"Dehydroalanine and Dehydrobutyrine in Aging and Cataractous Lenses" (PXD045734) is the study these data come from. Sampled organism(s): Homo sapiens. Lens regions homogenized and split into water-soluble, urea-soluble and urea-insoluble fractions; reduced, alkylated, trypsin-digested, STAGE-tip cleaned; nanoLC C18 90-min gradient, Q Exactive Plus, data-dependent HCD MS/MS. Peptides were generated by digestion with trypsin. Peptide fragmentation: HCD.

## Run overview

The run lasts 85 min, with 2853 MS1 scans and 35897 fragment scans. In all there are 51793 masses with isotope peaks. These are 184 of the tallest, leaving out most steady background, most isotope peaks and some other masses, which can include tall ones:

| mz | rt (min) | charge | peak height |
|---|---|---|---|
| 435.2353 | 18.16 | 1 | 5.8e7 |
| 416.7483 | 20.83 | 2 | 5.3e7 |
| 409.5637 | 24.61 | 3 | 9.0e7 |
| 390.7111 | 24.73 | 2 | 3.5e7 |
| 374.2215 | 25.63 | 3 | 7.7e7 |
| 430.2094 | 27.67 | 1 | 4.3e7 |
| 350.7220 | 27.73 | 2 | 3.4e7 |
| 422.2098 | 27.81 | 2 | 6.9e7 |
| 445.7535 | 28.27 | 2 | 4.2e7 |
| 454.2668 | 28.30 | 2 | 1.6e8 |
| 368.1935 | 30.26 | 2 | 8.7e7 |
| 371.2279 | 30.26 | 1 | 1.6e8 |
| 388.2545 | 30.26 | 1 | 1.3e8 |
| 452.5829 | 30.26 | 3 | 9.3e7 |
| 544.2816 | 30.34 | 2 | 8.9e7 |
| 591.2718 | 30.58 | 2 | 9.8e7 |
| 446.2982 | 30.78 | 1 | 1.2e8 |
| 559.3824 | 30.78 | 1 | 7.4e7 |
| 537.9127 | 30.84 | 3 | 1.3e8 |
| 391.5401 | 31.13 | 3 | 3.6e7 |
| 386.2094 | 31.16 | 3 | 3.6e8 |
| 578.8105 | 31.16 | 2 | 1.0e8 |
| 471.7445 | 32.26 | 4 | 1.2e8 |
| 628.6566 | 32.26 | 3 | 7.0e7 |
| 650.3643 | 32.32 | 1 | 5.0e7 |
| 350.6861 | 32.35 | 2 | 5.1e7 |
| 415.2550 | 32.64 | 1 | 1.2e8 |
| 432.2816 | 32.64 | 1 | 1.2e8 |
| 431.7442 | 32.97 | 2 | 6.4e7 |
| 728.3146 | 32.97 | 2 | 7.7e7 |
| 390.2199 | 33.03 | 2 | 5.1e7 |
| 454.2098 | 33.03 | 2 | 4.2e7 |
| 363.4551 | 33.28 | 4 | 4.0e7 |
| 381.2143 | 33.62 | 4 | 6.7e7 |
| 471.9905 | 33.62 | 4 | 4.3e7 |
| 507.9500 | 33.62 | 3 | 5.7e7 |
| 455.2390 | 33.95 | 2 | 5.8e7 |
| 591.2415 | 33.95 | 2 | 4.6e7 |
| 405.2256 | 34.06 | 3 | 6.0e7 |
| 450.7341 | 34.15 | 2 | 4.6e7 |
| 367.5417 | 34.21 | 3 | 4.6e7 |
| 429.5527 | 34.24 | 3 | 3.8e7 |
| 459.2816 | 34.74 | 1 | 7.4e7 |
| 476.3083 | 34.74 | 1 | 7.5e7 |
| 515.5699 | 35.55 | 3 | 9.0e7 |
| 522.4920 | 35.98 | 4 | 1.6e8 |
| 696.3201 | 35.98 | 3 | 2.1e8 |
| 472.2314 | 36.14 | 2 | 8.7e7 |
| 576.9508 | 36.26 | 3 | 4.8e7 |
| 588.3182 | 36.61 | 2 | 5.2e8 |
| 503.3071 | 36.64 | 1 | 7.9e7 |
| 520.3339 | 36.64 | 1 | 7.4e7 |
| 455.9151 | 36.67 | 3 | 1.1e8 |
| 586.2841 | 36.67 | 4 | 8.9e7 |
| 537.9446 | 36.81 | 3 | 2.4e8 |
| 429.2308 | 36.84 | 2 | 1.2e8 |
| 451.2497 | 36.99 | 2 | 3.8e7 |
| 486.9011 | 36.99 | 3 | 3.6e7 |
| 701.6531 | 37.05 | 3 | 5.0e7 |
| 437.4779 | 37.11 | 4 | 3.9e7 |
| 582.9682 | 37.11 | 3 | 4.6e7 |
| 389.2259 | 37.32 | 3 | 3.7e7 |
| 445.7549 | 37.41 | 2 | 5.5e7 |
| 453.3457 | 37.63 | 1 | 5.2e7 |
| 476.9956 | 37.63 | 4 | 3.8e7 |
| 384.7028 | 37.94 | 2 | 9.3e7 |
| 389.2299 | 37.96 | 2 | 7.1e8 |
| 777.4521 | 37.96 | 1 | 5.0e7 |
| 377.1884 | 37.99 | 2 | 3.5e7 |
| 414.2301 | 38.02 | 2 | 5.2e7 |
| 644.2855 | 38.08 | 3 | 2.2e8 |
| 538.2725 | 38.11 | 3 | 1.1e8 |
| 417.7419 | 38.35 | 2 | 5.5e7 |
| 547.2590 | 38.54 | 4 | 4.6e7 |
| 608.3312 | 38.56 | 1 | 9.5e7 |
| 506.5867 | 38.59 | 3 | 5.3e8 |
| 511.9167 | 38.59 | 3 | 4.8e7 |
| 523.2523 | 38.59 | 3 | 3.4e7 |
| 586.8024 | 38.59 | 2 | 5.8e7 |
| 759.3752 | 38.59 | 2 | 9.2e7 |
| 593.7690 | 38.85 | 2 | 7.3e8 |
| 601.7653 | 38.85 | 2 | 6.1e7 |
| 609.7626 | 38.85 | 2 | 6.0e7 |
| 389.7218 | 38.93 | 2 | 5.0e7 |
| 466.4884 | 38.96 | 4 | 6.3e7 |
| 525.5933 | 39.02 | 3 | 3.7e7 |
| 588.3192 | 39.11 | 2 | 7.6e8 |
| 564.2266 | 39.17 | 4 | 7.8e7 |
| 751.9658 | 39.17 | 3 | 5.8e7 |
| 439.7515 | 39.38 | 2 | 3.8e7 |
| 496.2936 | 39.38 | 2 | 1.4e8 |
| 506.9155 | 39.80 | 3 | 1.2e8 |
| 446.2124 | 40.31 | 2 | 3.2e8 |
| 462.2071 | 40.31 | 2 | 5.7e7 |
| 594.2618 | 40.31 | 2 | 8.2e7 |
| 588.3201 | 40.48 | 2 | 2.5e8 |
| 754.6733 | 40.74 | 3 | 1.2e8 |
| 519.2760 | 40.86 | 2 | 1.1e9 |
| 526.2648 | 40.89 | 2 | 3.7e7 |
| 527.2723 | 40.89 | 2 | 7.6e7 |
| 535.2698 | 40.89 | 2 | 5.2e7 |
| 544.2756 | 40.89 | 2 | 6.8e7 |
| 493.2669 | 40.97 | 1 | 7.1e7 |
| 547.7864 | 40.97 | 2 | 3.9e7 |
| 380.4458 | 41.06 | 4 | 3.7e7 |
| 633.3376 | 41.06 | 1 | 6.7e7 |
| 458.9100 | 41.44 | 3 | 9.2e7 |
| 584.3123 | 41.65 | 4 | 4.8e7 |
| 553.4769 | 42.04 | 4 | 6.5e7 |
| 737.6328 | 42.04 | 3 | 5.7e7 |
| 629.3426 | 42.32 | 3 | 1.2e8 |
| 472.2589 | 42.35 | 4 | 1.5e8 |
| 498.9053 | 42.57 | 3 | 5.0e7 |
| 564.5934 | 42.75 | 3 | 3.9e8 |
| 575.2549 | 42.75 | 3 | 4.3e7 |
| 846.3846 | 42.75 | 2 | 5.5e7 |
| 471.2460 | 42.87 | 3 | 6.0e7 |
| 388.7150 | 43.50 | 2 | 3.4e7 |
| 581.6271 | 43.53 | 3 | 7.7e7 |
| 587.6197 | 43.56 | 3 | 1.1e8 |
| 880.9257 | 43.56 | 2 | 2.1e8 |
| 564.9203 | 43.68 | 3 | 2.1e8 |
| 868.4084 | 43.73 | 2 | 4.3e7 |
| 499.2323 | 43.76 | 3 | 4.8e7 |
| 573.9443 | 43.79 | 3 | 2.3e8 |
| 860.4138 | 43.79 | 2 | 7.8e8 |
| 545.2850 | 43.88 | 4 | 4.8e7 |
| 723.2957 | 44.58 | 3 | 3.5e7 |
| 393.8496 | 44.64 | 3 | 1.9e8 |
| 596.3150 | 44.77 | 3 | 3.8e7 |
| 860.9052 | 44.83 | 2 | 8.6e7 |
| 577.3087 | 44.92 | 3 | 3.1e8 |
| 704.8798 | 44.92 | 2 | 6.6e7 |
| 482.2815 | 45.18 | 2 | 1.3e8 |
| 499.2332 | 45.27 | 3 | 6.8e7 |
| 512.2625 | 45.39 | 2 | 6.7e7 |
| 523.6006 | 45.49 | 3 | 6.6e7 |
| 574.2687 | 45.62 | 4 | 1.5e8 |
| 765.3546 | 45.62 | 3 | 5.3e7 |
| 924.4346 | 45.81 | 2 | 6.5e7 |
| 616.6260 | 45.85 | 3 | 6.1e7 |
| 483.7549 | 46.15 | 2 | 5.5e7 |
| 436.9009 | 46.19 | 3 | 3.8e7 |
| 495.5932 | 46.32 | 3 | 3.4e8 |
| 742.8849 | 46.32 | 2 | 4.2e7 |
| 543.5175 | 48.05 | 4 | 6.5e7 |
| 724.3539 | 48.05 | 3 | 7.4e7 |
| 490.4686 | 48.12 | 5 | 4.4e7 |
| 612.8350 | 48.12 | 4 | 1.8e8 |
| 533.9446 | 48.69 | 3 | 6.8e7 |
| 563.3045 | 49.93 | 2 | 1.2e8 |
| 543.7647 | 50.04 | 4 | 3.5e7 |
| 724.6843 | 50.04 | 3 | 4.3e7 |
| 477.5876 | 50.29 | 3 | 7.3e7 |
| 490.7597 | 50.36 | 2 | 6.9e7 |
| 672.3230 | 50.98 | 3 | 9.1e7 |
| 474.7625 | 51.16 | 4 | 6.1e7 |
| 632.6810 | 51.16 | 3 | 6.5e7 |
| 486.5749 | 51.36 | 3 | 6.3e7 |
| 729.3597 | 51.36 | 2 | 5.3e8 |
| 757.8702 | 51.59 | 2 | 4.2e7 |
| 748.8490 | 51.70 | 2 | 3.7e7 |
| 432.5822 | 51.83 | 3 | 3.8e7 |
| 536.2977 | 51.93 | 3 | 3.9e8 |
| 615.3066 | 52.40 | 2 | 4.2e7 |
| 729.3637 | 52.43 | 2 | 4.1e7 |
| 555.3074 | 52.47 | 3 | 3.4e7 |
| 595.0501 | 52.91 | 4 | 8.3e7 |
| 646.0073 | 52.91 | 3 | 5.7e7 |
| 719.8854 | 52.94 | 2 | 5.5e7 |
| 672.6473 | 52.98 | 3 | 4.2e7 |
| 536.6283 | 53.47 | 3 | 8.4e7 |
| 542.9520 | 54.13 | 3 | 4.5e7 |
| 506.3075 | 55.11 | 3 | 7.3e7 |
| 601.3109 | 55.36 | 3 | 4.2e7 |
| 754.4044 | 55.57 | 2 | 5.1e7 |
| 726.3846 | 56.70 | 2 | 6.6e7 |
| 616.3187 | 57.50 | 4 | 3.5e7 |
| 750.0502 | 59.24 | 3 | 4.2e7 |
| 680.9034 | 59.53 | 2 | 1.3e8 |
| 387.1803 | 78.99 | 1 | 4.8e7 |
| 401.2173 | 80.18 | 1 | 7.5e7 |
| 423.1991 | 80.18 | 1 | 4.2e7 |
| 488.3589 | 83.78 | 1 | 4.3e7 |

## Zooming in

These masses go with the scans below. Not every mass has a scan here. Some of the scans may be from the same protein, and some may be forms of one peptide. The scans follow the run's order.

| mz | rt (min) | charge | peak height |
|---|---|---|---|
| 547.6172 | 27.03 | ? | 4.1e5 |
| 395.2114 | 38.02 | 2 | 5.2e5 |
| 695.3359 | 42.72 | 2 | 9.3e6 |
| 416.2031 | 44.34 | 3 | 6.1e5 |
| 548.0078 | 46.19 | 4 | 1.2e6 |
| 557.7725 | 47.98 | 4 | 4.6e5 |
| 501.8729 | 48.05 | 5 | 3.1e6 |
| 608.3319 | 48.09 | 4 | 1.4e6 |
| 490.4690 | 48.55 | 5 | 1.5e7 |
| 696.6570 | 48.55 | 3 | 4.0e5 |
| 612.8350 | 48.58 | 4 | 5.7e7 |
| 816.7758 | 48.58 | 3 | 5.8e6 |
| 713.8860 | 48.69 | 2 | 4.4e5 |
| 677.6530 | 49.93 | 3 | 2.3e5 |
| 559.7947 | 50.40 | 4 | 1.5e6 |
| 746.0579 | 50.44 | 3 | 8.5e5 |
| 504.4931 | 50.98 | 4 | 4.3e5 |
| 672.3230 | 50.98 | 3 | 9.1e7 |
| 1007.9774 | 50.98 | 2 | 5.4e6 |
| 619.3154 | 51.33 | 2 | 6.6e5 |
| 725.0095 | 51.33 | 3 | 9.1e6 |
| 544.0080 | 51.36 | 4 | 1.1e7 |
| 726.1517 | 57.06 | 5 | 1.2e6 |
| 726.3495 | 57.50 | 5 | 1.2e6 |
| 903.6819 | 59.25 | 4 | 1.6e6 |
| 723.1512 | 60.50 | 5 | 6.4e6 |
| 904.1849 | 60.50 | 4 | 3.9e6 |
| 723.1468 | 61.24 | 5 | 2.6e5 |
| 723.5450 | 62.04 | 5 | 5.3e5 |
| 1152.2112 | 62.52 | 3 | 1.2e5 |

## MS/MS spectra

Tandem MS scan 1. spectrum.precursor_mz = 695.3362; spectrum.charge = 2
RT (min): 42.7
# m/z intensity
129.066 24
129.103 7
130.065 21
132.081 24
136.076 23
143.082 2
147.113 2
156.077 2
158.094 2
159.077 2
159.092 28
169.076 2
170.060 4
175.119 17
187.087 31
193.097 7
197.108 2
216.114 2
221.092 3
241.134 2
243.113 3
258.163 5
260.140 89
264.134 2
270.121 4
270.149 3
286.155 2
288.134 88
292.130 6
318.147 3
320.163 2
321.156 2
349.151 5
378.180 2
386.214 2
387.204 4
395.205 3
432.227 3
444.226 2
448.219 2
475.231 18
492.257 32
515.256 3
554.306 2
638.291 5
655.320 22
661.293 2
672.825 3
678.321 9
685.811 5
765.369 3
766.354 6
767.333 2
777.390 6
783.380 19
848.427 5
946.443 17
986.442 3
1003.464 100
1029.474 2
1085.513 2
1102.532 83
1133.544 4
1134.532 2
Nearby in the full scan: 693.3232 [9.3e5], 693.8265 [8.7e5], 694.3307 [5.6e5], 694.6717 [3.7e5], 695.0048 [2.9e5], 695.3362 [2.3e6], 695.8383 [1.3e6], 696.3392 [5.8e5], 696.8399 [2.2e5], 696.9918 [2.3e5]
Peak identities: 136.076 (immonium Y); 158.094 (y1-NH3); 159.092 (immonium W); 175.119 (y1); 193.097 (int. GY-CO); 221.092 (int. GY); 260.140 (a2); 264.134 (int. YQ-CO); 270.121 (b2-H2O); 286.155 (int. WV); 288.134 (b2); 292.130 (int. YQ); 318.147 (int. YPG); 320.163 (int. VGY); 321.156 (y2-NH3); 349.151 (int. GYQ); 378.180 (y3-NH3); 387.204 (b3); 395.205 (y3); 444.226 (b4); 448.219 (int. VGYQ); 475.231 (y4-NH3); 492.257 (y4); 638.291 (y5-NH3); 655.320 (y5); 766.354 (y6-NH3); 783.380 (y6); 946.443 (y7); 986.442 (y8-NH3); 1003.464 (y8); 1085.513 (y9-NH3); 1102.532 (y9)
Assignment: TWVGYQYPGYR [99%]

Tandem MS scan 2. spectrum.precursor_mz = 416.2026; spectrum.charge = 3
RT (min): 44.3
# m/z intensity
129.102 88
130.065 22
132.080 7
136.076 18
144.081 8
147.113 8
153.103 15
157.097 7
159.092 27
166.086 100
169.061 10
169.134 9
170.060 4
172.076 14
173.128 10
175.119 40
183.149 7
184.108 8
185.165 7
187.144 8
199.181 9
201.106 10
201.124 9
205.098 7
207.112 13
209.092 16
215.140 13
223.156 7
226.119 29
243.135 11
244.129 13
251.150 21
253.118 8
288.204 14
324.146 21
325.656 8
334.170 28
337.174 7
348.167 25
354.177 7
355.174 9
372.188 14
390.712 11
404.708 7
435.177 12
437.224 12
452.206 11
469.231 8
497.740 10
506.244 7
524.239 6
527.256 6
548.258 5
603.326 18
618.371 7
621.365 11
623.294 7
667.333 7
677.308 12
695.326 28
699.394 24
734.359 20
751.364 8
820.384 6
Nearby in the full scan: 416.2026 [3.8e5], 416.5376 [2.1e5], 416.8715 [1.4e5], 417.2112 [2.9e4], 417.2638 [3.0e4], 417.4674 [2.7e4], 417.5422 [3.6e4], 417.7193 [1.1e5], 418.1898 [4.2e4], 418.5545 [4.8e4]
Peak identities: 159.092 (immonium W); 166.086 (y1); 226.119 (b2-H2O); 244.129 (b2); 253.118 (y2); 348.167 (b5++); 354.177 (b3-H2O); 372.188 (b3); 404.708 (b6++); 452.206 (int. QWH); 469.231 (b7++); 497.740 (b8++); 667.333 (a5); 695.326 (b5)
Assignment: DKQWHLEGSF [99%]

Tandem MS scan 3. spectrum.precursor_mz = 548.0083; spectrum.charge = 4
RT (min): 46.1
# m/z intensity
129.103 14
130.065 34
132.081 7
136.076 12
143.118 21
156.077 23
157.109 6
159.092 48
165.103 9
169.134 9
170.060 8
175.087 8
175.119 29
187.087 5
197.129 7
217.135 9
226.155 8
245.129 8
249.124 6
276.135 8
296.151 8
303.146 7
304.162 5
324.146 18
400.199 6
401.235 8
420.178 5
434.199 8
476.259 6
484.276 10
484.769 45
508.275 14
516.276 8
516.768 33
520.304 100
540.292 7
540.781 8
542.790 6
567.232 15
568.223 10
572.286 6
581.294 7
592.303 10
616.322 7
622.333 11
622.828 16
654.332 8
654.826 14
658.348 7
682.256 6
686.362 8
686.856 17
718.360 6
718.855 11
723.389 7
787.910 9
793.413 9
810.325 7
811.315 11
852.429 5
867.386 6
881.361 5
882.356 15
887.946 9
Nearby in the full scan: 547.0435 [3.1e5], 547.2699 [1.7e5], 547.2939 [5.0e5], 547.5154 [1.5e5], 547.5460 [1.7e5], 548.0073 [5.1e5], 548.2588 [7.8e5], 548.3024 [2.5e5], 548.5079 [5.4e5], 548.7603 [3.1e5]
Peak identities: 157.109 (y1-H2O); 159.092 (immonium W); 175.119 (y1); 276.135 (int. GAF); 296.151 (a2); 324.146 (b2); 420.178 (b3-H2O); 484.769 (y8-CH4SO++); 516.768 (y8++); 567.232 (b4); 572.286 (y9-H2O++); 581.294 (y9++); 622.828 (y10-CH4SO++); 654.826 (y10++); 686.856 (y12-CH4SO++); 718.855 (y12++); 810.325 (b6); 881.361 (b7)
Assignment: HWNEWGAFQ[+0.9840]PQM[+15.9949]Q[+0.9840]SLRR [35%]; HWNEWGAFQ[+0.9840]PQ[+0.9840]M[+15.9949]QSLRR [35%]; something unlisted [30%]
Same sequence; the site is what is uncertain.

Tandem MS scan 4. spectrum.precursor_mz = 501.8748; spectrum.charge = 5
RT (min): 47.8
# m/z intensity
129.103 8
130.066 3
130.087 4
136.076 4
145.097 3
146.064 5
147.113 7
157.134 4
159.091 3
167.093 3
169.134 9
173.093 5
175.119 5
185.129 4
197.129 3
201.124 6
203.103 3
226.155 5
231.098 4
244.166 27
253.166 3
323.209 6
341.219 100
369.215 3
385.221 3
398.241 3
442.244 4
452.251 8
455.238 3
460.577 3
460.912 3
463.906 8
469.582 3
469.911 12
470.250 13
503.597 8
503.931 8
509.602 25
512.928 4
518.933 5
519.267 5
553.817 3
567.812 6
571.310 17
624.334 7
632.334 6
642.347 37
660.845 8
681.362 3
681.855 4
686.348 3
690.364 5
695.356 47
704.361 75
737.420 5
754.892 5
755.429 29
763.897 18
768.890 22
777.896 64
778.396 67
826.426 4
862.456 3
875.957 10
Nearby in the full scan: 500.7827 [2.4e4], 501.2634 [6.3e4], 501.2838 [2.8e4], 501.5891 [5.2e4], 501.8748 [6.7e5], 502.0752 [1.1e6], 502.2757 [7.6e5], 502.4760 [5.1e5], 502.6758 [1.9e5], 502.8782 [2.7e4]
Peak identities: 129.103 (y1-H2O); 130.087 (y1-NH3); 145.097 (int. AT-CO); 147.113 (y1); 157.134 (int. LA-CO); 159.091 (immonium W); 169.134 (int. PV-CO); 173.093 (int. AT); 185.129 (int. LA); 197.129 (int. PV); 203.103 (int. TE-CO); 226.155 (y2-H2O); 231.098 (int. TE); 244.166 (y2); 253.166 (b2-NH3); 323.209 (y3-H2O); 341.219 (y3); 369.215 (y7-H2O++); 385.221 (b3); 452.251 (y4-H2O); 469.911 (b11+++); 470.250 (b11+++ M+1); 518.933 (b12+++); 519.267 (b12+++ M+1); 567.812 (b8++); 571.310 (y5); 624.334 (y6-H2O); 632.334 (b9++); 642.347 (y6); 660.845 (b10++); 681.362 (b5-NH3); 695.356 (b11-H2O++); 704.361 (b11++); 737.420 (y7-H2O); 755.429 (y7); 768.890 (b12-H2O++); 777.896 (b12++); 778.396 (b12++ M+1); 826.426 (b13++); 875.957 (b14++)
Assignment: LRDK[+57.0215]QWHLEGSFPVLATEPPK [40%]; LRDKQWH[+57.0215]LEGSFPVLATEPPK [20%]; LRD[+57.0215]KQWHLEGSFPVLATEPPK [10%]; something unlisted [30%]
Same sequence; the site is what is uncertain.

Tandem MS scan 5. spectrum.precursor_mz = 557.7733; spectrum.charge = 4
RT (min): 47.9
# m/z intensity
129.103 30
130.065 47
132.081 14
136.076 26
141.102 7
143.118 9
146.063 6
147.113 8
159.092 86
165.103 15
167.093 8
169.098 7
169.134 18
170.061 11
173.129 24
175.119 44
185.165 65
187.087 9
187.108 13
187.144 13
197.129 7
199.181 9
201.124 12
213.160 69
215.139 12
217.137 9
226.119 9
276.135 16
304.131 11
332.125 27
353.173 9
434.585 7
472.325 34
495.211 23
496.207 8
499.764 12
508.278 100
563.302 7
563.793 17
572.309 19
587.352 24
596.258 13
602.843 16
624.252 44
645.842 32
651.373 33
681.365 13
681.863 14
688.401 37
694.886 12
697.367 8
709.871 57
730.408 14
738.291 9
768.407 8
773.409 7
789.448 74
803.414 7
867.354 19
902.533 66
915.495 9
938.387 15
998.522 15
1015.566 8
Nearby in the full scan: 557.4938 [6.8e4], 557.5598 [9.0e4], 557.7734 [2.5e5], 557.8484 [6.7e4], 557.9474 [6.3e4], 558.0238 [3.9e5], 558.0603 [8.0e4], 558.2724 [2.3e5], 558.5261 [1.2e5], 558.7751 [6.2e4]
Peak identities: 159.092 (immonium W); 167.093 (a1); 175.119 (y1); 276.135 (int. GAF); 353.173 (a2); 495.211 (b3); 499.764 (y8-NH3++); 508.278 (y8++); 563.302 (y9-H2O++); 563.793 (y9-NH3++); 572.309 (y9++); 596.258 (a4); 624.252 (b4); 645.842 (y10++); 681.365 (y11++); 681.863 (y11++ M+1); 709.871 (y12++); 773.409 (y6-NH3); 867.354 (b6); 938.387 (b7); 998.522 (y8-NH3)
Assignment: [+57.0215]-HWNEWGAFQPQMQSLRR [60%]; H[+57.0215]WNEWGAFQPQMQSLRR [10%]; something unlisted [30%]
Same sequence; the site is what is uncertain.

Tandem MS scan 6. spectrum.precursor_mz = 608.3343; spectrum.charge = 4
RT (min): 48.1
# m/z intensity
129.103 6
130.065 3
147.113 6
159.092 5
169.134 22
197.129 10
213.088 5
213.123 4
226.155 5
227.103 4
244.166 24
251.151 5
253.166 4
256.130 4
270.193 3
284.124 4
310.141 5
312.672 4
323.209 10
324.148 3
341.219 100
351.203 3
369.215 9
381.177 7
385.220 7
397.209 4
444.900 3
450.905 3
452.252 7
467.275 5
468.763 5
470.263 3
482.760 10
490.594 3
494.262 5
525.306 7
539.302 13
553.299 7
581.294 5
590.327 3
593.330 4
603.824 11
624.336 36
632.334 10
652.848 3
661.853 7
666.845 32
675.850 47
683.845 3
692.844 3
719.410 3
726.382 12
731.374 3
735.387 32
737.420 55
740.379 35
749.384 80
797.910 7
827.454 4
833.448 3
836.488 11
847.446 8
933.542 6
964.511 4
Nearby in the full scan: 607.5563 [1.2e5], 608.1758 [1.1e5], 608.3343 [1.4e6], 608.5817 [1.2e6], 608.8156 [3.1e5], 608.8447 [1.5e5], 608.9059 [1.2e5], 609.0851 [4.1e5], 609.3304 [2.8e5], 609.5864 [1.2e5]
Peak identities: 129.103 (y1-H2O); 147.113 (y1); 159.092 (immonium W); 169.134 (int. PV-CO); 197.129 (int. PV); 213.088 (int. TE[-18.0106]); 226.155 (y2-H2O); 244.166 (y2); 251.151 (int. HL); 253.166 (b2-NH3); 270.193 (b2); 284.124 (int. ATE[-18.0106]); 310.141 (int. TE[-18.0106]P); 312.672 (y6++); 323.209 (y3-H2O); 324.148 (int. WH); 341.219 (y3); 369.215 (y7++); 381.177 (int. ATE[-18.0106]P); 385.220 (b3); 397.209 (int. LATE[-18.0106]); 450.905 (b11+++); 452.252 (y4); 467.275 (y9++); 482.760 (b7++); 539.302 (b8++); 553.299 (y5); 593.330 (int. PVLATE[-18.0106]); 603.824 (b9++); 624.336 (y6); 632.334 (b10++); 666.845 (b11-H2O++); 675.850 (b11++); 719.410 (y7-H2O); 737.420 (y7); 740.379 (b12-H2O++); 749.384 (b12++); 797.910 (b13++); 827.454 (b6); 836.488 (y8); 847.446 (b14++); 933.542 (y9); 964.511 (b7)
Assignment: LRDKQWHLEGSFPVLATE[-18.0106]PPK [50%]; LRDKQWHLEGSFPVLAT[-18.0106]EPPK [35%]
Same sequence; the site is what is uncertain.

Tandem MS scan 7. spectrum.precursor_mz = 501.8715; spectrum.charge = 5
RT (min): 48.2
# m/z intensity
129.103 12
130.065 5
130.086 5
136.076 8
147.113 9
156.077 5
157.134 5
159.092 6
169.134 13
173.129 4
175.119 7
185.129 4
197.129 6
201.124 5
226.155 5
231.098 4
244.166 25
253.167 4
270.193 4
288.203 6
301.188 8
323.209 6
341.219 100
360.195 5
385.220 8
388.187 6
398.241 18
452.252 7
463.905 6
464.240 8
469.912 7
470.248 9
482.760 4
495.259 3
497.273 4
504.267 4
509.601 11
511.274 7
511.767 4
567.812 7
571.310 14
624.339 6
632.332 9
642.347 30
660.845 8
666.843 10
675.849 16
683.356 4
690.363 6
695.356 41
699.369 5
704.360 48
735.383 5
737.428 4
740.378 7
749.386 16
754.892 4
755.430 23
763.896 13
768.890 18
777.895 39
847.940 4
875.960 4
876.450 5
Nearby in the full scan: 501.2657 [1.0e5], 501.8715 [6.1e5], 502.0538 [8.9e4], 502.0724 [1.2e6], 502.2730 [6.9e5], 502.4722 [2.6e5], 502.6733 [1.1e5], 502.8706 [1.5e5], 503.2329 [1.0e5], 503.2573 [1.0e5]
Peak identities: 129.103 (y1-H2O); 130.086 (y1-NH3); 147.113 (y1); 157.134 (int. LA-CO); 159.092 (immonium W); 169.134 (int. PV-CO); 185.129 (int. LA); 197.129 (int. PV); 226.155 (y2-H2O); 231.098 (int. TE); 244.166 (y2); 253.167 (b2-NH3); 270.193 (b2); 323.209 (y3-H2O); 341.219 (y3); 385.220 (b3); 452.252 (y4-H2O); 469.912 (b11+++); 470.248 (b11+++ M+1); 511.274 (b7++); 567.812 (b8++); 571.310 (y5); 624.339 (y6-H2O); 632.332 (b9++); 642.347 (y6); 660.845 (b10++); 695.356 (b11-H2O++); 704.360 (b11++); 755.430 (y7); 768.890 (b12-H2O++); 777.895 (b12++); 875.960 (b14++)
Assignment: LRDK[+57.0215]QWHLEGSFPVLATEPPK [40%]; LRDKQWH[+57.0215]LEGSFPVLATEPPK [30%]; something unlisted [30%]
Same sequence; the site is what is uncertain.

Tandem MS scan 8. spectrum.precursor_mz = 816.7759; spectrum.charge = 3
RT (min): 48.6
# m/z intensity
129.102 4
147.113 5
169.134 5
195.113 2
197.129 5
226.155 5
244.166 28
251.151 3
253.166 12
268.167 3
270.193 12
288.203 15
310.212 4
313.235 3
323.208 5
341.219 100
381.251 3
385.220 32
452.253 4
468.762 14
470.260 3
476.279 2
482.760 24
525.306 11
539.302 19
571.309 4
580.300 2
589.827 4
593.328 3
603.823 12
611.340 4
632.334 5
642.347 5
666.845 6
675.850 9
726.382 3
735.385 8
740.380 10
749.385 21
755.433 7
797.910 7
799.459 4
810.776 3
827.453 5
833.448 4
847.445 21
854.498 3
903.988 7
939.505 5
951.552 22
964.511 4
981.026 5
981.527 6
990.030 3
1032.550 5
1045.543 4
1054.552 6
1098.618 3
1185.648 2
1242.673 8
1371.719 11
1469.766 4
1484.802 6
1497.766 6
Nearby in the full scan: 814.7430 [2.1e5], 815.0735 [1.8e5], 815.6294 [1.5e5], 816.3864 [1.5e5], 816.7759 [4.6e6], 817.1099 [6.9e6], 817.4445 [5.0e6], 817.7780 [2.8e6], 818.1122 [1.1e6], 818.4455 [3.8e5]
Peak identities: 129.102 (y1-H2O); 147.113 (y1); 169.134 (int. PV-CO); 195.113 (int. PP); 197.129 (int. PV); 226.155 (y2-H2O); 244.166 (y2); 251.151 (int. HL); 253.166 (b2-NH3); 270.193 (b2); 310.212 (int. PVL); 323.208 (y3-H2O); 341.219 (y3); 381.251 (int. PVLA); 385.220 (b3); 452.253 (y4-H2O); 470.260 (y4); 476.279 (y9++); 482.760 (b7++); 539.302 (b8++); 571.309 (y5); 580.300 (int. KQWH); 593.328 (y11++); 603.823 (b9++); 611.340 (int. PVLATE); 632.334 (b10++); 642.347 (y6); 666.845 (b11-H2O++); 675.850 (b11++); 740.380 (b12-H2O++); 749.385 (b12++); 755.433 (y7); 797.910 (b13++); 799.459 (a6); 810.776 (precursor-H2O+++); 827.453 (b6); 847.445 (b14++); 854.498 (y8); 903.988 (b15++); 939.505 (b16++); 951.552 (y9); 964.511 (b7); 981.026 (b17-H2O++); 981.527 (b17-H2O++ M+1); 990.030 (b17++); 1032.550 (y18++); 1045.543 (b18-H2O++); 1054.552 (b18++); 1098.618 (y10); 1185.648 (y11); 1242.673 (y12); 1371.719 (y13); 1469.766 (a12); 1484.802 (y14); 1497.766 (b12)
Assignment: LRDKQWHLEGSFPVLATEPPK [99%]

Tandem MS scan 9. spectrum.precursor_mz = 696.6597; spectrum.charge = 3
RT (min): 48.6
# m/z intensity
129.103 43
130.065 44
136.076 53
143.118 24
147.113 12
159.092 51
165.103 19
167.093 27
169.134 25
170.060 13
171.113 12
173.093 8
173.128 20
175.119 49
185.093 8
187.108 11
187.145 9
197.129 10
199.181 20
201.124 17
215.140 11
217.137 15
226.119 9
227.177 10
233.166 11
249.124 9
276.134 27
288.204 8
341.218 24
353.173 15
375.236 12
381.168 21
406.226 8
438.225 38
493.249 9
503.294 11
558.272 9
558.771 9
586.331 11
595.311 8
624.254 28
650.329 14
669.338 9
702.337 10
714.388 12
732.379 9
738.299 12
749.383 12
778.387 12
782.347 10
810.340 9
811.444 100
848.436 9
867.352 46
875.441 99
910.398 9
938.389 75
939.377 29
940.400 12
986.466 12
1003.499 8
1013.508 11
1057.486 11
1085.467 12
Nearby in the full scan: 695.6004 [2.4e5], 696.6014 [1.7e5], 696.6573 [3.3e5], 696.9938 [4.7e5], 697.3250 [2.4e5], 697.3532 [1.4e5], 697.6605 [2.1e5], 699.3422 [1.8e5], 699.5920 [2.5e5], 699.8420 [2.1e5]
Peak identities: 159.092 (immonium W); 167.093 (a1); 173.128 (int. SL-CO); 175.119 (y1); 201.124 (int. SL); 226.119 (int. QP); 276.134 (int. FQ); 288.204 (y2); 353.173 (a2); 375.236 (y3); 381.168 (b2); 406.226 (y7-CH4SO++); 438.225 (y7++); 493.249 (y8-H2O++); 503.294 (y4); 586.331 (y5-CH4SO); 624.254 (b4); 650.329 (y5); 714.388 (y6-CH4SO); 778.387 (y6); 810.340 (b5); 811.444 (y7-CH4SO); 867.352 (b6); 875.441 (y7); 910.398 (a7); 938.389 (b7); 986.466 (y8-NH3); 1003.499 (y8); 1085.467 (b8)
Assignment: H[+57.0215]WNEWGAFQPQM[+15.9949]QSLR [40%]; [+57.0215]-HWNEWGAFQPQM[+15.9949]QSLR [30%]; something unlisted [30%]
Same sequence; the site is what is uncertain.

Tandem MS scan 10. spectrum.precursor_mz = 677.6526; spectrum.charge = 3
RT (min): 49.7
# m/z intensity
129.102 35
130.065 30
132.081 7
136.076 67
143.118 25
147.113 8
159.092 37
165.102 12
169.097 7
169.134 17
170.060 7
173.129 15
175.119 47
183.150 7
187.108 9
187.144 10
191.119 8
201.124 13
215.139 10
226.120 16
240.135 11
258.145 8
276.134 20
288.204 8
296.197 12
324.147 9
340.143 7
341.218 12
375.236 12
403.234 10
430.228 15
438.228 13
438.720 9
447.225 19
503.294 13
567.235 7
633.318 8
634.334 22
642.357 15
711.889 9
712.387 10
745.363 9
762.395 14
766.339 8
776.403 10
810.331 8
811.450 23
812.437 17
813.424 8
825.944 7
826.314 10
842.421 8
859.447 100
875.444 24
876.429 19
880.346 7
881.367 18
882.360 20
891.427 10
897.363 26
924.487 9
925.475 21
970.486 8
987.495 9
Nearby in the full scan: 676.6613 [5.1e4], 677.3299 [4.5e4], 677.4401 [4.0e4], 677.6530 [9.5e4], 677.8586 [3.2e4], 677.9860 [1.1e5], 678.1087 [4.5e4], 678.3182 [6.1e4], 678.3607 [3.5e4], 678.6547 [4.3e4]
Peak identities: 159.092 (immonium W); 175.119 (y1); 276.134 (int. GAF); 288.204 (y2); 324.147 (b2); 375.236 (y3); 430.228 (y7++); 503.294 (y4); 567.235 (b4); 634.334 (y5); 745.363 (y6-NH3); 762.395 (y6); 842.421 (y7-NH3); 859.447 (y7); 880.346 (b7-NH3); 897.363 (b7); 970.486 (y8-NH3)
Assignment: HWNEW[+15.9949]GAFQPQMQSLR [60%]; something unlisted [40%]

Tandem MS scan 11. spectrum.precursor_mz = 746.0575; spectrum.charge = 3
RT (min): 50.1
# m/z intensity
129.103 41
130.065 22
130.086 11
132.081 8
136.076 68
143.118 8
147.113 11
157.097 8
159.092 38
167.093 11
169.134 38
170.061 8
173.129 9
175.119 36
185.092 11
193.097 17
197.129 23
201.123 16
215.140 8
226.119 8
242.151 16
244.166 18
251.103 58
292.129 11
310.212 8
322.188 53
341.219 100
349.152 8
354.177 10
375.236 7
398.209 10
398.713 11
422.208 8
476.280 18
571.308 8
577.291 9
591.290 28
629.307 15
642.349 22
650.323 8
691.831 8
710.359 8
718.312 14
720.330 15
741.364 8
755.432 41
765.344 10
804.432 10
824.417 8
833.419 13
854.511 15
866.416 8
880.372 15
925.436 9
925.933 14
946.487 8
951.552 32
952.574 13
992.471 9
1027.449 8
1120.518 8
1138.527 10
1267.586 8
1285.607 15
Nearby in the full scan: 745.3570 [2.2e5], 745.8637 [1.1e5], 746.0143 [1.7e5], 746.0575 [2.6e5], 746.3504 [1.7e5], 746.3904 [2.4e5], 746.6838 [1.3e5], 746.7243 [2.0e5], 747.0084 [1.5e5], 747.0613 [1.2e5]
Peak identities: 129.103 (y1-H2O); 130.086 (y1-NH3); 147.113 (y1); 159.092 (immonium W); 226.119 (b2-H2O); 244.166 (y2); 292.129 (int. GSF); 310.212 (int. PVL); 341.219 (y3); 354.177 (b3-H2O); 476.280 (y9++); 571.308 (y5); 642.349 (y6); 691.831 (b11++); 741.364 (b12++); 755.432 (y7); 824.417 (b14-H2O++); 833.419 (b14++); 854.511 (y8); 951.552 (y9); 1120.518 (b9-H2O); 1138.527 (b9); 1267.586 (b10-H2O); 1285.607 (b10)
Assignment: DKQWH[+57.0215]LEGSFPVLATEPPK [45%]; DKQWHLE[+57.0215]GSFPVLATEPPK [20%]; something unlisted [35%]
Same sequence; the site is what is uncertain.

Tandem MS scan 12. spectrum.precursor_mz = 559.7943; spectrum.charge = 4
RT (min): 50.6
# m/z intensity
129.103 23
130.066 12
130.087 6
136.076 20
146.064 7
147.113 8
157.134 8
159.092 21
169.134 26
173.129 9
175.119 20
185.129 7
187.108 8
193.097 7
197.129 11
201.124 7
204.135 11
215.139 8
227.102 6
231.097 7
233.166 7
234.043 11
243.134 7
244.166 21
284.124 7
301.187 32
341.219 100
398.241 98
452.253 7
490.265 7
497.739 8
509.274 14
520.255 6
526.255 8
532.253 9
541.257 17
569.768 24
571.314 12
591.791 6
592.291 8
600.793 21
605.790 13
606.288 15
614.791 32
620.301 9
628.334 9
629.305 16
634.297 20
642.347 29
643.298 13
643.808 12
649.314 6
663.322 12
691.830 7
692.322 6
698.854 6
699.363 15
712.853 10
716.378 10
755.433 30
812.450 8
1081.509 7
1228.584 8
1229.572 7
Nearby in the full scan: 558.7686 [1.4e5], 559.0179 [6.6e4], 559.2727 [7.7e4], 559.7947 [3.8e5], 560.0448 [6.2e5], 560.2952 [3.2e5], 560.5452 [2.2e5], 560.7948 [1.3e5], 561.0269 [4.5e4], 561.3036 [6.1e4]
Peak identities: nothing assigned
Assignment: unassigned

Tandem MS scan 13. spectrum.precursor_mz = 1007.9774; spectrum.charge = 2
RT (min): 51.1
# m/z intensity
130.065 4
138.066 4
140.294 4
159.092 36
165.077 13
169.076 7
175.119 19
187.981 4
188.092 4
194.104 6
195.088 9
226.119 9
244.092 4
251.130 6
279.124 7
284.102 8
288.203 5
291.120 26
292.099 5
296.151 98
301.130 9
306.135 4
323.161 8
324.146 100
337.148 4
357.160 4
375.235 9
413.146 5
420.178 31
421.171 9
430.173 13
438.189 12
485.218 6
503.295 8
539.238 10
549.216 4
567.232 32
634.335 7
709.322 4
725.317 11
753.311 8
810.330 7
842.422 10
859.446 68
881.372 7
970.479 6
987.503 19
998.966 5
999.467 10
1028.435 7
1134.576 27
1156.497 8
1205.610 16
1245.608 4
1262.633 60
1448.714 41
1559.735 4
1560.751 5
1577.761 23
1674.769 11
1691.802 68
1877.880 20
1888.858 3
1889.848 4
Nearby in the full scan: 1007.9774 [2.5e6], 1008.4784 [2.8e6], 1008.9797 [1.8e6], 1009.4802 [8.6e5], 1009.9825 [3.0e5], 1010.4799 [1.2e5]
Peak identities: 159.092 (immonium W); 175.119 (y1); 226.119 (int. QP); 244.092 (int. NE); 288.203 (y2); 296.151 (a2); 301.130 (int. WN); 306.135 (b2-H2O); 324.146 (b2); 357.160 (int. PQM); 375.235 (y3); 420.178 (b3-H2O); 430.173 (int. WNE); 438.189 (b3); 485.218 (int. QPQM); 503.295 (y4); 539.238 (a4); 549.216 (b4-H2O); 567.232 (b4); 634.335 (y5); 725.317 (a5); 753.311 (b5); 810.330 (b6); 842.422 (y7-NH3); 859.446 (y7); 881.372 (b7); 970.479 (y8-NH3); 987.503 (y8); 998.966 (precursor-H2O++); 999.467 (precursor-NH3++); 1028.435 (b8); 1134.576 (y9); 1156.497 (b9); 1205.610 (y10); 1245.608 (y11-NH3); 1262.633 (y11); 1448.714 (y12); 1559.735 (y13-H2O); 1560.751 (y13-H2O M+1); 1577.761 (y13); 1674.769 (y14-NH3); 1691.802 (y14); 1877.880 (y15)
Assignment: HWNEWGAFQPQMQSLR [99%]

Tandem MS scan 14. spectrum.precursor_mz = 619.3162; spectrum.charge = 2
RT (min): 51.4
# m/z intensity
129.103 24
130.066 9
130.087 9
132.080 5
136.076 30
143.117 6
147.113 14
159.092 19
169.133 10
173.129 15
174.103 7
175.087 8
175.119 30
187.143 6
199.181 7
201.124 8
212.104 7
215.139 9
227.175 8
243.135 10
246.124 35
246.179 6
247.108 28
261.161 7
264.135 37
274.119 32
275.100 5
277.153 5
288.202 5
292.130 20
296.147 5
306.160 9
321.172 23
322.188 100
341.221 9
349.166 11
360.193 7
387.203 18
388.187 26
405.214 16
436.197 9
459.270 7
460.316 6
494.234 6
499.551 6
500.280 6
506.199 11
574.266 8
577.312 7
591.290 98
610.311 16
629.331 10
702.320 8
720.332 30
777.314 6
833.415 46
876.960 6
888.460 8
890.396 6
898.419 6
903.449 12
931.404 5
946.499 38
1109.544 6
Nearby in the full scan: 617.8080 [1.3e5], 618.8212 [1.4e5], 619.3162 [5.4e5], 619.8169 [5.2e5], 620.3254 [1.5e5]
Peak identities: 136.076 (immonium Y); 175.119 (y1); 199.181 (int. LL-CO); 215.139 (int. LE-CO); 227.175 (int. LL); 243.135 (int. LE); 264.135 (a2); 274.119 (b2-H2O); 275.100 (b2-NH3); 277.153 (int. YL); 292.130 (b2); 296.147 (y5++); 322.188 (y2); 387.203 (b3-H2O); 388.187 (b3-NH3); 405.214 (b3); 494.234 (y4); 574.266 (y5-NH3); 591.290 (y5); 610.311 (precursor-H2O++); 629.331 (b5-H2O); 702.320 (y6-H2O); 720.332 (y6); 833.415 (y7); 946.499 (y8)
Assignment: QYLLEPGDFR [99%]

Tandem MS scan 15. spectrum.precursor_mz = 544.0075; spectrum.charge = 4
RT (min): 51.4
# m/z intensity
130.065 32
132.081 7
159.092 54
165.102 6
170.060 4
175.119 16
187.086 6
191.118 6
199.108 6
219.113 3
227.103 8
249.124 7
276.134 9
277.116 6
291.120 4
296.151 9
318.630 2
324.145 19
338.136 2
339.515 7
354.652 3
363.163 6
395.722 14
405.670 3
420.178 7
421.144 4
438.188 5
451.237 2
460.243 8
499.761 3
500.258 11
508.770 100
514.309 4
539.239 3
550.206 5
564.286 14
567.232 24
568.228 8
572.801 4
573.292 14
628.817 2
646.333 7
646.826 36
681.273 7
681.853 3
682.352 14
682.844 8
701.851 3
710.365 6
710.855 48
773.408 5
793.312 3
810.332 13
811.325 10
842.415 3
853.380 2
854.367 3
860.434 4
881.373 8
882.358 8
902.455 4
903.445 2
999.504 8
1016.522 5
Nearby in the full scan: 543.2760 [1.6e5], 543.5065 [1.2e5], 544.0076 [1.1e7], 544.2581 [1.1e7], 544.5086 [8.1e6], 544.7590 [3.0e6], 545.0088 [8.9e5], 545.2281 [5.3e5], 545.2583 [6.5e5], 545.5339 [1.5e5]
Relative to scan 13, the neutral mass is about 158.06 Da heavier. The peaks in common include scan 13's b2, b3, b4, b6, b7 and y1.
Peak identities: 159.092 (immonium W); 175.119 (y1); 191.118 (int. AF-CO); 199.108 (int. Q[+0.9840]P-CO); 219.113 (int. AF); 227.103 (int. Q[+0.9840]P); 276.134 (int. GAF); 296.151 (a2); 324.145 (b2); 339.515 (y8+++); 395.722 (y6++); 405.670 (b6++); 420.178 (b3-H2O); 438.188 (b3); 451.237 (y7-H2O++); 460.243 (y7++); 499.761 (y8-H2O++); 500.258 (y8-NH3++); 508.770 (y8++); 514.309 (y4-NH3); 539.239 (a4); 550.206 (b4-NH3); 564.286 (y9-H2O++); 567.232 (b4); 573.292 (y9++); 646.826 (y10++); 701.851 (y12-H2O++); 710.855 (y12++); 773.408 (y6-NH3); 793.312 (b6-NH3); 810.332 (b6); 853.380 (a7); 881.373 (b7); 902.455 (y7-NH3); 999.504 (y8-NH3)
Assignment: HWNEWGAFQ[+0.9840]PQ[+0.9840]MQSLRR [95%]

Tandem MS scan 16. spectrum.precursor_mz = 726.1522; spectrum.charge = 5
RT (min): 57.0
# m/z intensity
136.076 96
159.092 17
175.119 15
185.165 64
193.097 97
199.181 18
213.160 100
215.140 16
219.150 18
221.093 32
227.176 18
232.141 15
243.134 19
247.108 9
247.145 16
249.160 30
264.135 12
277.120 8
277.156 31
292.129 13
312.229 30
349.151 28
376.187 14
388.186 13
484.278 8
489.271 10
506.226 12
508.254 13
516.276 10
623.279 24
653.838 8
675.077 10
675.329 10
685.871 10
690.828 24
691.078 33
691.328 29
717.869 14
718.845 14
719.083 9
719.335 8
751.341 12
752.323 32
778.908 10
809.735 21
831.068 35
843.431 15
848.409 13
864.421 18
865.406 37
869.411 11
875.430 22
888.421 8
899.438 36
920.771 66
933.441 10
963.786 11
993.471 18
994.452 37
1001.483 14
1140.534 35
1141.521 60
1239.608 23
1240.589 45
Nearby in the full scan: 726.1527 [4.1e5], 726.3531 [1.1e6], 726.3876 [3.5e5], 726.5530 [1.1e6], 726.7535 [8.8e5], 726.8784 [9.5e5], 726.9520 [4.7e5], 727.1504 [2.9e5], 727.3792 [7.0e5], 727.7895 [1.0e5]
Peak identities: 136.076 (immonium Y); 159.092 (immonium W); 175.119 (y1); 193.097 (a2); 221.093 (b2); 349.151 (b3); 484.278 (y8-CH4SO++); 516.276 (y8++); 653.838 (y10++); 685.871 (y12-CH4SO++); 717.869 (y12++); 843.431 (y14-CH4SO++); 875.430 (y14++); 994.452 (b16-H2O++)
Assignment: GYQYLLEPGDFRHWNEWGAFQPQM[+15.9949]QSLRR at M+1 [60%]; GYQYLLEPGDFRHWN[+0.9840]EWGAFQPQM[+15.9949]QSLRR [25%]; something unlisted [15%]
The extra dalton could be deamidation or an isotope peak.

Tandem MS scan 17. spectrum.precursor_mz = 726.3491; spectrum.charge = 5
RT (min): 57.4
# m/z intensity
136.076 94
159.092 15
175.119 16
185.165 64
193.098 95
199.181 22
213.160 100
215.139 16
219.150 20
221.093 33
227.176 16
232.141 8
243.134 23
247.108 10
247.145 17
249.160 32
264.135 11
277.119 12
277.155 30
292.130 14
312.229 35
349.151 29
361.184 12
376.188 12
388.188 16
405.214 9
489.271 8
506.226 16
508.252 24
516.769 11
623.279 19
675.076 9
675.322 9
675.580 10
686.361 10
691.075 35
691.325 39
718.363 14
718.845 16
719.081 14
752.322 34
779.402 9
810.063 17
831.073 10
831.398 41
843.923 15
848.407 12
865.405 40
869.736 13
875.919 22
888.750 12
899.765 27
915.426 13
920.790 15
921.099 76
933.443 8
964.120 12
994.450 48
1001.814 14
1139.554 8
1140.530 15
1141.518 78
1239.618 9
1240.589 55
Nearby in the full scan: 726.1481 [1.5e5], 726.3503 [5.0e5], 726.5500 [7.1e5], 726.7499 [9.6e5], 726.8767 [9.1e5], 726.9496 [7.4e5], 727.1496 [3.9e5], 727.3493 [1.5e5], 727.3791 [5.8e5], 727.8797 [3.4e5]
Peak identities: 136.076 (immonium Y); 159.092 (immonium W); 175.119 (y1); 193.098 (a2); 221.093 (b2); 349.151 (b3); 405.214 (int. QYL); 508.252 (y8-NH3++); 516.769 (y8++); 686.361 (y12-CH4SO++); 718.363 (y12++); 831.398 (y19+++); 843.923 (y14-CH4SO++); 869.736 (y20+++); 875.919 (y14++); 888.750 (y21+++); 921.099 (y22+++); 933.443 (y15++); 964.120 (y23+++); 1001.814 (y24+++)
Assignment: GYQYLLEPGDFRHWN[+0.9840]EWGAFQPQ[+0.9840]M[+15.9949]QSLRR [35%]; GYQYLLEPGDFRHWN[+0.9840]EWGAFQPQM[+15.9949]Q[+0.9840]SLRR [30%]; GYQYLLEPGDFRHWNEWGAFQPQ[+0.9840]M[+15.9949]QSLRR at M+1 [15%]; GYQYLLEPGDFRHWN[+0.9840]EWGAFQP[+15.9949]Q[+0.9840]MQSLRR [5%]; something unlisted [15%]

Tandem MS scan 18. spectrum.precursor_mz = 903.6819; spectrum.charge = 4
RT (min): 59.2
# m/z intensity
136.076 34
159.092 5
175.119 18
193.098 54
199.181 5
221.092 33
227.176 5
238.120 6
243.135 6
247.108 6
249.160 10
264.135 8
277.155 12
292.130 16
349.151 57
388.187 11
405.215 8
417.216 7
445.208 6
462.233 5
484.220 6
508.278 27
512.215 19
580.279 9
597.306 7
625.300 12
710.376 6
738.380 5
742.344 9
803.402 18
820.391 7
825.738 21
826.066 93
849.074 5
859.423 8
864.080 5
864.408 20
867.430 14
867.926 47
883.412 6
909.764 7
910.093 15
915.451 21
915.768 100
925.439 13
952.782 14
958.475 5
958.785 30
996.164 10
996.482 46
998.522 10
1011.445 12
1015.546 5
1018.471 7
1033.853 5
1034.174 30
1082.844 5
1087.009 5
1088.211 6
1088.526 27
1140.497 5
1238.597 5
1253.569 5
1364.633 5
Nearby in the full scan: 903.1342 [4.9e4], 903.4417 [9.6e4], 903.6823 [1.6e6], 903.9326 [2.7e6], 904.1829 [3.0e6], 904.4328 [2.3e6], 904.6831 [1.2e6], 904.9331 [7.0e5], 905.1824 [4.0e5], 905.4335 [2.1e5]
Peak identities: 136.076 (immonium Y); 159.092 (immonium W); 175.119 (y1); 193.098 (a2); 199.181 (int. LL-CO); 221.092 (b2); 227.176 (int. LL); 243.135 (int. LE); 249.160 (int. YL-CO); 264.135 (int. YQ-CO); 277.155 (int. YL); 292.130 (int. YQ); 349.151 (b3); 405.215 (int. QYL); 445.208 (int. AFQ[+0.9840]P); 484.220 (a4); 508.278 (y8++); 512.215 (b4); 597.306 (a5); 625.300 (b5); 738.380 (b6); 803.402 (y13++); 826.066 (y19+++); 859.423 (y14-NH3++); 864.408 (y20+++); 867.430 (b7); 867.926 (y14++); 883.412 (y21+++); 915.768 (y22+++); 925.439 (y15++); 958.785 (y23+++); 996.482 (y24+++); 998.522 (y8-NH3); 1015.546 (y8); 1018.471 (y16++); 1034.174 (y25+++); 1087.009 (y17++); 1088.526 (y26+++); 1238.597 (y19++); 1364.633 (y22-NH3++)
Assignment: GYQYLLEPGDFRHWN[+0.9840]EWGAFQ[+0.9840]PQMQSLRR [98%]

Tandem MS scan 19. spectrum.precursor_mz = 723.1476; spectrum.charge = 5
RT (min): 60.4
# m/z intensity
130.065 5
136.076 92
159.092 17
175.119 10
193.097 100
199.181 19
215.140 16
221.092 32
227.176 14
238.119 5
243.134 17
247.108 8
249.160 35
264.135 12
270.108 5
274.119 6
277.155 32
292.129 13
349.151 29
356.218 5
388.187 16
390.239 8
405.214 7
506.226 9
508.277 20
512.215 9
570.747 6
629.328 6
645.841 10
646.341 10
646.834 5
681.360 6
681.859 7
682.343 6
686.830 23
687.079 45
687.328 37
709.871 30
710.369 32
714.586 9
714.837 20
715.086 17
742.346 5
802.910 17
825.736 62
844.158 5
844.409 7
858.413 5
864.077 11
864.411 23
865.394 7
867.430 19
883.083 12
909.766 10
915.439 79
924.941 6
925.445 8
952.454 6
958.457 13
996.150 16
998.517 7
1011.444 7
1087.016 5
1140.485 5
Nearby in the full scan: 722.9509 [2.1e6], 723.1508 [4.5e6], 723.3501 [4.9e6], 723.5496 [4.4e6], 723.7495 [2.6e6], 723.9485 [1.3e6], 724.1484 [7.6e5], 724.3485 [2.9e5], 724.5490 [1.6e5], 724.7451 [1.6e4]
Peak identities: 136.076 (immonium Y); 159.092 (immonium W); 175.119 (y1); 193.097 (a2); 199.181 (int. LL-CO); 215.140 (int. LE-CO); 221.092 (b2); 227.176 (int. LL); 243.134 (int. LE); 249.160 (int. YL-CO); 264.135 (int. YQ-CO); 270.108 (int. PGD); 277.155 (int. YL); 292.129 (int. YQ); 349.151 (b3); 356.218 (int. LLE); 390.239 (int. YLL); 405.214 (int. QYL); 508.277 (y8++); 512.215 (b4); 645.841 (y10++); 646.341 (y10++ M+1); 681.360 (y11++); 681.859 (y11++ M+1); 709.871 (y12++); 710.369 (y12++ M+1); 802.910 (y13++); 825.736 (y19+++); 864.077 (y20+++); 864.411 (y20+++ M+1); 867.430 (b7); 883.083 (y21+++); 915.439 (y22+++); 924.941 (y15++); 925.445 (y15++ M+1); 958.457 (y23+++); 996.150 (y24+++); 998.517 (y8-NH3)
Assignment: GYQYLLEPGDFRHWN[+0.9840]EWGAFQPQMQSLRR at M+1 [75%]; something unlisted [25%]

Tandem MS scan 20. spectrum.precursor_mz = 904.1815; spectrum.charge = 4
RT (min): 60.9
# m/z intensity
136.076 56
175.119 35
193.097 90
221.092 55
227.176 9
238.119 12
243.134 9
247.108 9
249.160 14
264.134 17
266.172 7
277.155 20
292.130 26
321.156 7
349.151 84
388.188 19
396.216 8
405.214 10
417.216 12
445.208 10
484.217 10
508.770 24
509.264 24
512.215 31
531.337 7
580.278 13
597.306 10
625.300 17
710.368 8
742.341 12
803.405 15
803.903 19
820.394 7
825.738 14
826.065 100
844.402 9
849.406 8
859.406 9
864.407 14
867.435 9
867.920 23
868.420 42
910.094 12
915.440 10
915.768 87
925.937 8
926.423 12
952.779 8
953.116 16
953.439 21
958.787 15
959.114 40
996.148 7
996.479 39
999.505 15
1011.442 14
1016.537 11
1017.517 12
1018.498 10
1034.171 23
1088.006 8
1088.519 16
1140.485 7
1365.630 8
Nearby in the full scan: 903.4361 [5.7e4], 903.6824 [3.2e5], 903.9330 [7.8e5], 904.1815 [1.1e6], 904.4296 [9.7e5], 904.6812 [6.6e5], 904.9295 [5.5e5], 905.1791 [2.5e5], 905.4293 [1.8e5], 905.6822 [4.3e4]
Peak identities: 136.076 (immonium Y); 175.119 (y1); 193.097 (a2); 221.092 (b2); 266.172 (y4++); 321.156 (a3); 349.151 (b3); 405.214 (int. QYL); 484.217 (a4); 512.215 (b4); 531.337 (y4); 597.306 (a5); 625.300 (b5); 915.440 (y15-H2O++)
Assignment: GYQYLLEPGDFRHW[+3.9949]NEWGAFQPQMQSLRR [15%]; GYQYLLEPGDFRHWNEW[+3.9949]GAFQPQMQSLRR [15%]; something unlisted [70%]
Same sequence; the site is what is uncertain.

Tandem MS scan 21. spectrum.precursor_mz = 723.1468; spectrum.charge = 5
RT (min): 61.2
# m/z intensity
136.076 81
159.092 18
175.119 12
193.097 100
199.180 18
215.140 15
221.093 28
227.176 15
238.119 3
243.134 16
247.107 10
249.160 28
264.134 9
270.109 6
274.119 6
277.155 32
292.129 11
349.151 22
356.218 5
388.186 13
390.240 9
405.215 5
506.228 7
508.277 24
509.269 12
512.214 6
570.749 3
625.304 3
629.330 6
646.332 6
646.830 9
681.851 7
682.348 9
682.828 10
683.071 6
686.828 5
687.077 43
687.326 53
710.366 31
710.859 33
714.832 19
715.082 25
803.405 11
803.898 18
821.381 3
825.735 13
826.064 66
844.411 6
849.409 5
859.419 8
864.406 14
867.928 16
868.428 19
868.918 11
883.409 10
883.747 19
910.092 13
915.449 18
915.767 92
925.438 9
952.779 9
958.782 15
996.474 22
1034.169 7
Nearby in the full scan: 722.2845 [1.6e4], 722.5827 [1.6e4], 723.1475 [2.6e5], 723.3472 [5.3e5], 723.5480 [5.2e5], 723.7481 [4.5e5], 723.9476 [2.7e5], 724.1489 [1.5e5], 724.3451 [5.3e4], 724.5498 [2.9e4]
Same neutral mass as scan 18, at another charge, but 2 min later. Shared peaks include scan 18's y15++, y19+++, y20+++, y21+++, y22+++, y23+++, y24+++ and y25+++.
Peak identities: 136.076 (immonium Y); 159.092 (immonium W); 175.119 (y1); 193.097 (a2); 199.180 (int. LL-CO); 215.140 (int. LE-CO); 221.093 (b2); 227.176 (int. LL); 243.134 (int. LE); 249.160 (int. YL-CO); 264.134 (int. YQ-CO); 270.109 (int. PGD); 277.155 (int. YL); 292.129 (int. YQ); 349.151 (b3); 356.218 (int. LLE); 390.240 (int. YLL); 405.215 (int. QYL); 508.277 (y8++); 512.214 (b4); 625.304 (b5); 646.332 (y10++); 681.851 (y11++); 682.348 (y11++ M+1); 710.366 (y12++); 803.405 (y13++); 826.064 (y19+++); 849.409 (b7-H2O); 859.419 (y14-NH3++); 864.406 (y20+++); 867.928 (y14++); 868.428 (y14++ M+1); 883.409 (y21+++); 883.747 (y21+++ M+1); 915.767 (y22+++); 925.438 (y15++); 958.782 (y23+++); 996.474 (y24+++); 1034.169 (y25+++)
Assignment: GYQYLLEPGDFRHWN[+0.9840]EWGAFQ[+0.9840]PQMQSLRR [85%]; GYQYLLEPGDFRHWN[+0.9840]EWGAFQPQ[+0.9840]MQSLRR [5%]; GYQYLLEPGDFRHWN[+0.9840]EWGAFQPQMQ[+0.9840]SLRR [5%]
Same sequence; the site is what is uncertain.

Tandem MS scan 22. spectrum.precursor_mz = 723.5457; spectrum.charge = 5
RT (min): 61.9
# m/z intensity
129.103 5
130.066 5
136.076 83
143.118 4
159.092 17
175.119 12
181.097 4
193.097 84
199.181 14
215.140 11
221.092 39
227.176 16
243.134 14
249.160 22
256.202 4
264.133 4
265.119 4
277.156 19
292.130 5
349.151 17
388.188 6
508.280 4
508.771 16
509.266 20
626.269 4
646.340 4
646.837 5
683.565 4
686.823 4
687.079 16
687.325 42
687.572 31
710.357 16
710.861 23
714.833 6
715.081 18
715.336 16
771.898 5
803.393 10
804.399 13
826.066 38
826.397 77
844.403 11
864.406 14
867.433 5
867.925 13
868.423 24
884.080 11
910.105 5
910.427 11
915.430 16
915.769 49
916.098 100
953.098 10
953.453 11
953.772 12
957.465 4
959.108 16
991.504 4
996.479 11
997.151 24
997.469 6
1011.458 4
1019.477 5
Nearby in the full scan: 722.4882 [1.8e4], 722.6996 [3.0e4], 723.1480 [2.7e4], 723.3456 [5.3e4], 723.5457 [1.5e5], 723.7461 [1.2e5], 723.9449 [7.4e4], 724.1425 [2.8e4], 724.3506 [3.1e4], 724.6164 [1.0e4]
Peak identities: nothing assigned
Assignment: unknown

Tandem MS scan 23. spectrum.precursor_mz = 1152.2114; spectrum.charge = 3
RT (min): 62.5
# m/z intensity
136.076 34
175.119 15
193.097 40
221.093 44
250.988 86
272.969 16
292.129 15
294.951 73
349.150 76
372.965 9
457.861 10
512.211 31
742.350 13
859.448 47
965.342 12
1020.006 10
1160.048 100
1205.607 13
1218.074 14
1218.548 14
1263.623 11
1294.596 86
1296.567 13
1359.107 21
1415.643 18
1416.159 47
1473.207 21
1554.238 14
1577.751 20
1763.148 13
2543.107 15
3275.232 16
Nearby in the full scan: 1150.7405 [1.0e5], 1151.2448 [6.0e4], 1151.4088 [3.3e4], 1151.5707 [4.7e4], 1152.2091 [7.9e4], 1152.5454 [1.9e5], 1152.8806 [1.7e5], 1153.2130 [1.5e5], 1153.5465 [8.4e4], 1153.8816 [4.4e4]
Peak identities: 136.076 (immonium Y); 175.119 (y1); 193.097 (a2); 221.093 (b2); 292.129 (int. YQ); 349.150 (b3); 512.211 (b4); 859.448 (y7); 1160.048 (y18++); 1205.607 (y10); 1294.596 (y21++); 1359.107 (y22++); 1415.643 (y23++); 1577.751 (y13)
Assignment: GYQYLLEPGDFRHWN[+0.9840]EWGAFQPQMQSLR [35%]; something unlisted [65%]

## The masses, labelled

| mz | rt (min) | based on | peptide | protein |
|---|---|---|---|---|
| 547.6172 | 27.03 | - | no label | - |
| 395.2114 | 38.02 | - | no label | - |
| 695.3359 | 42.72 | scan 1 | TWVGYQYPGYR | CRYBB1 (or a close relative) |
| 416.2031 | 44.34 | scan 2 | DKQWHLEGSF | CRYBB1 |
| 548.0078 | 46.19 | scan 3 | HWNEWGAFQ[+0.9840]PQM[+15.9949]Q[+0.9840]SLRR (only a guess) | CRYBB1, if the peptide is right |
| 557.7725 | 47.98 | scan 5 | [+57.0215]-HWNEWGAFQPQMQSLRR (uncertain) | CRYBB1, if the peptide is right |
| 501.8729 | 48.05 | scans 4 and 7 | LRDK[+57.0215]QWHLEGSFPVLATEPPK (only a guess) | CRYBB1, if the peptide is right |
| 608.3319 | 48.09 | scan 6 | LRDKQWHLEGSFPVLATE[-18.0106]PPK (site uncertain) | CRYBB1 |
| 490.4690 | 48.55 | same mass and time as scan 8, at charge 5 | LRDKQWHLEGSFPVLATEPPK | CRYBB1 |
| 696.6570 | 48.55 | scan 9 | H[+57.0215]WNEWGAFQPQM[+15.9949]QSLR (only a guess) | CRYBB1, if the peptide is right |
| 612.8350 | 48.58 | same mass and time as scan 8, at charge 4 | LRDKQWHLEGSFPVLATEPPK | CRYBB1 |
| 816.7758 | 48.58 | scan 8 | LRDKQWHLEGSFPVLATEPPK | CRYBB1 |
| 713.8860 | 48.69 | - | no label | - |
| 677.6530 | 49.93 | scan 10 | HWNEW[+15.9949]GAFQPQMQSLR (uncertain) | CRYBB1, if the peptide is right |
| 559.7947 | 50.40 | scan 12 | no label | - |
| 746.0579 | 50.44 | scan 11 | DKQWH[+57.0215]LEGSFPVLATEPPK (only a guess) | CRYBB1, if the peptide is right |
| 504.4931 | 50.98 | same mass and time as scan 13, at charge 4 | HWNEWGAFQPQMQSLR | CRYBB1 |
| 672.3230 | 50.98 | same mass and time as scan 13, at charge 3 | HWNEWGAFQPQMQSLR | CRYBB1 |
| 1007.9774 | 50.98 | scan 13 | HWNEWGAFQPQMQSLR | CRYBB1 |
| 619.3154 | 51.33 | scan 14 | QYLLEPGDFR | CRYBB1 |
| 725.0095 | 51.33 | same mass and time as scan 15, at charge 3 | HWNEWGAFQ[+0.9840]PQ[+0.9840]MQSLRR | CRYBB1 |
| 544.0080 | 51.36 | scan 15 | HWNEWGAFQ[+0.9840]PQ[+0.9840]MQSLRR | CRYBB1 |
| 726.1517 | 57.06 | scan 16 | GYQYLLEPGDFRHWNEWGAFQPQM[+15.9949]QSLRR at M+1 (uncertain) | CRYBB1, if the peptide is right |
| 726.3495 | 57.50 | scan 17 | GYQYLLEPGDFRHWN[+0.9840]EWGAFQPQ[+0.9840]M[+15.9949]QSLRR (modification uncertain) | CRYBB1 |
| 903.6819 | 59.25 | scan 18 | GYQYLLEPGDFRHWN[+0.9840]EWGAFQ[+0.9840]PQMQSLRR | CRYBB1 |
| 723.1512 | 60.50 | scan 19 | GYQYLLEPGDFRHWN[+0.9840]EWGAFQPQMQSLRR at M+1 (uncertain) | CRYBB1, if the peptide is right |
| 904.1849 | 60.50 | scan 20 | GYQYLLEPGDFRHW[+3.9949]NEWGAFQPQMQSLRR (only a guess) | CRYBB1, if the peptide is right |
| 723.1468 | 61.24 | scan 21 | GYQYLLEPGDFRHWN[+0.9840]EWGAFQ[+0.9840]PQMQSLRR (site uncertain) | CRYBB1 |
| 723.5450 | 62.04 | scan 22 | no label | - |
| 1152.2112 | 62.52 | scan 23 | GYQYLLEPGDFRHWN[+0.9840]EWGAFQPQMQSLR (only a guess) | CRYBB1, if the peptide is right |

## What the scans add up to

- Scans 1, 2, 6, 8, 13, 14, 15, 17, 18 and 21: 7 peptides of Beta-crystallin B1 (CRYBB1, P53674). These scans cover residues 192-252 of its 252 residues. 1 of the peptides could also come from a close relative. Scans 3, 4, 5, 7, 9, 10, 11, 16, 19, 20 and 23 may belong here too.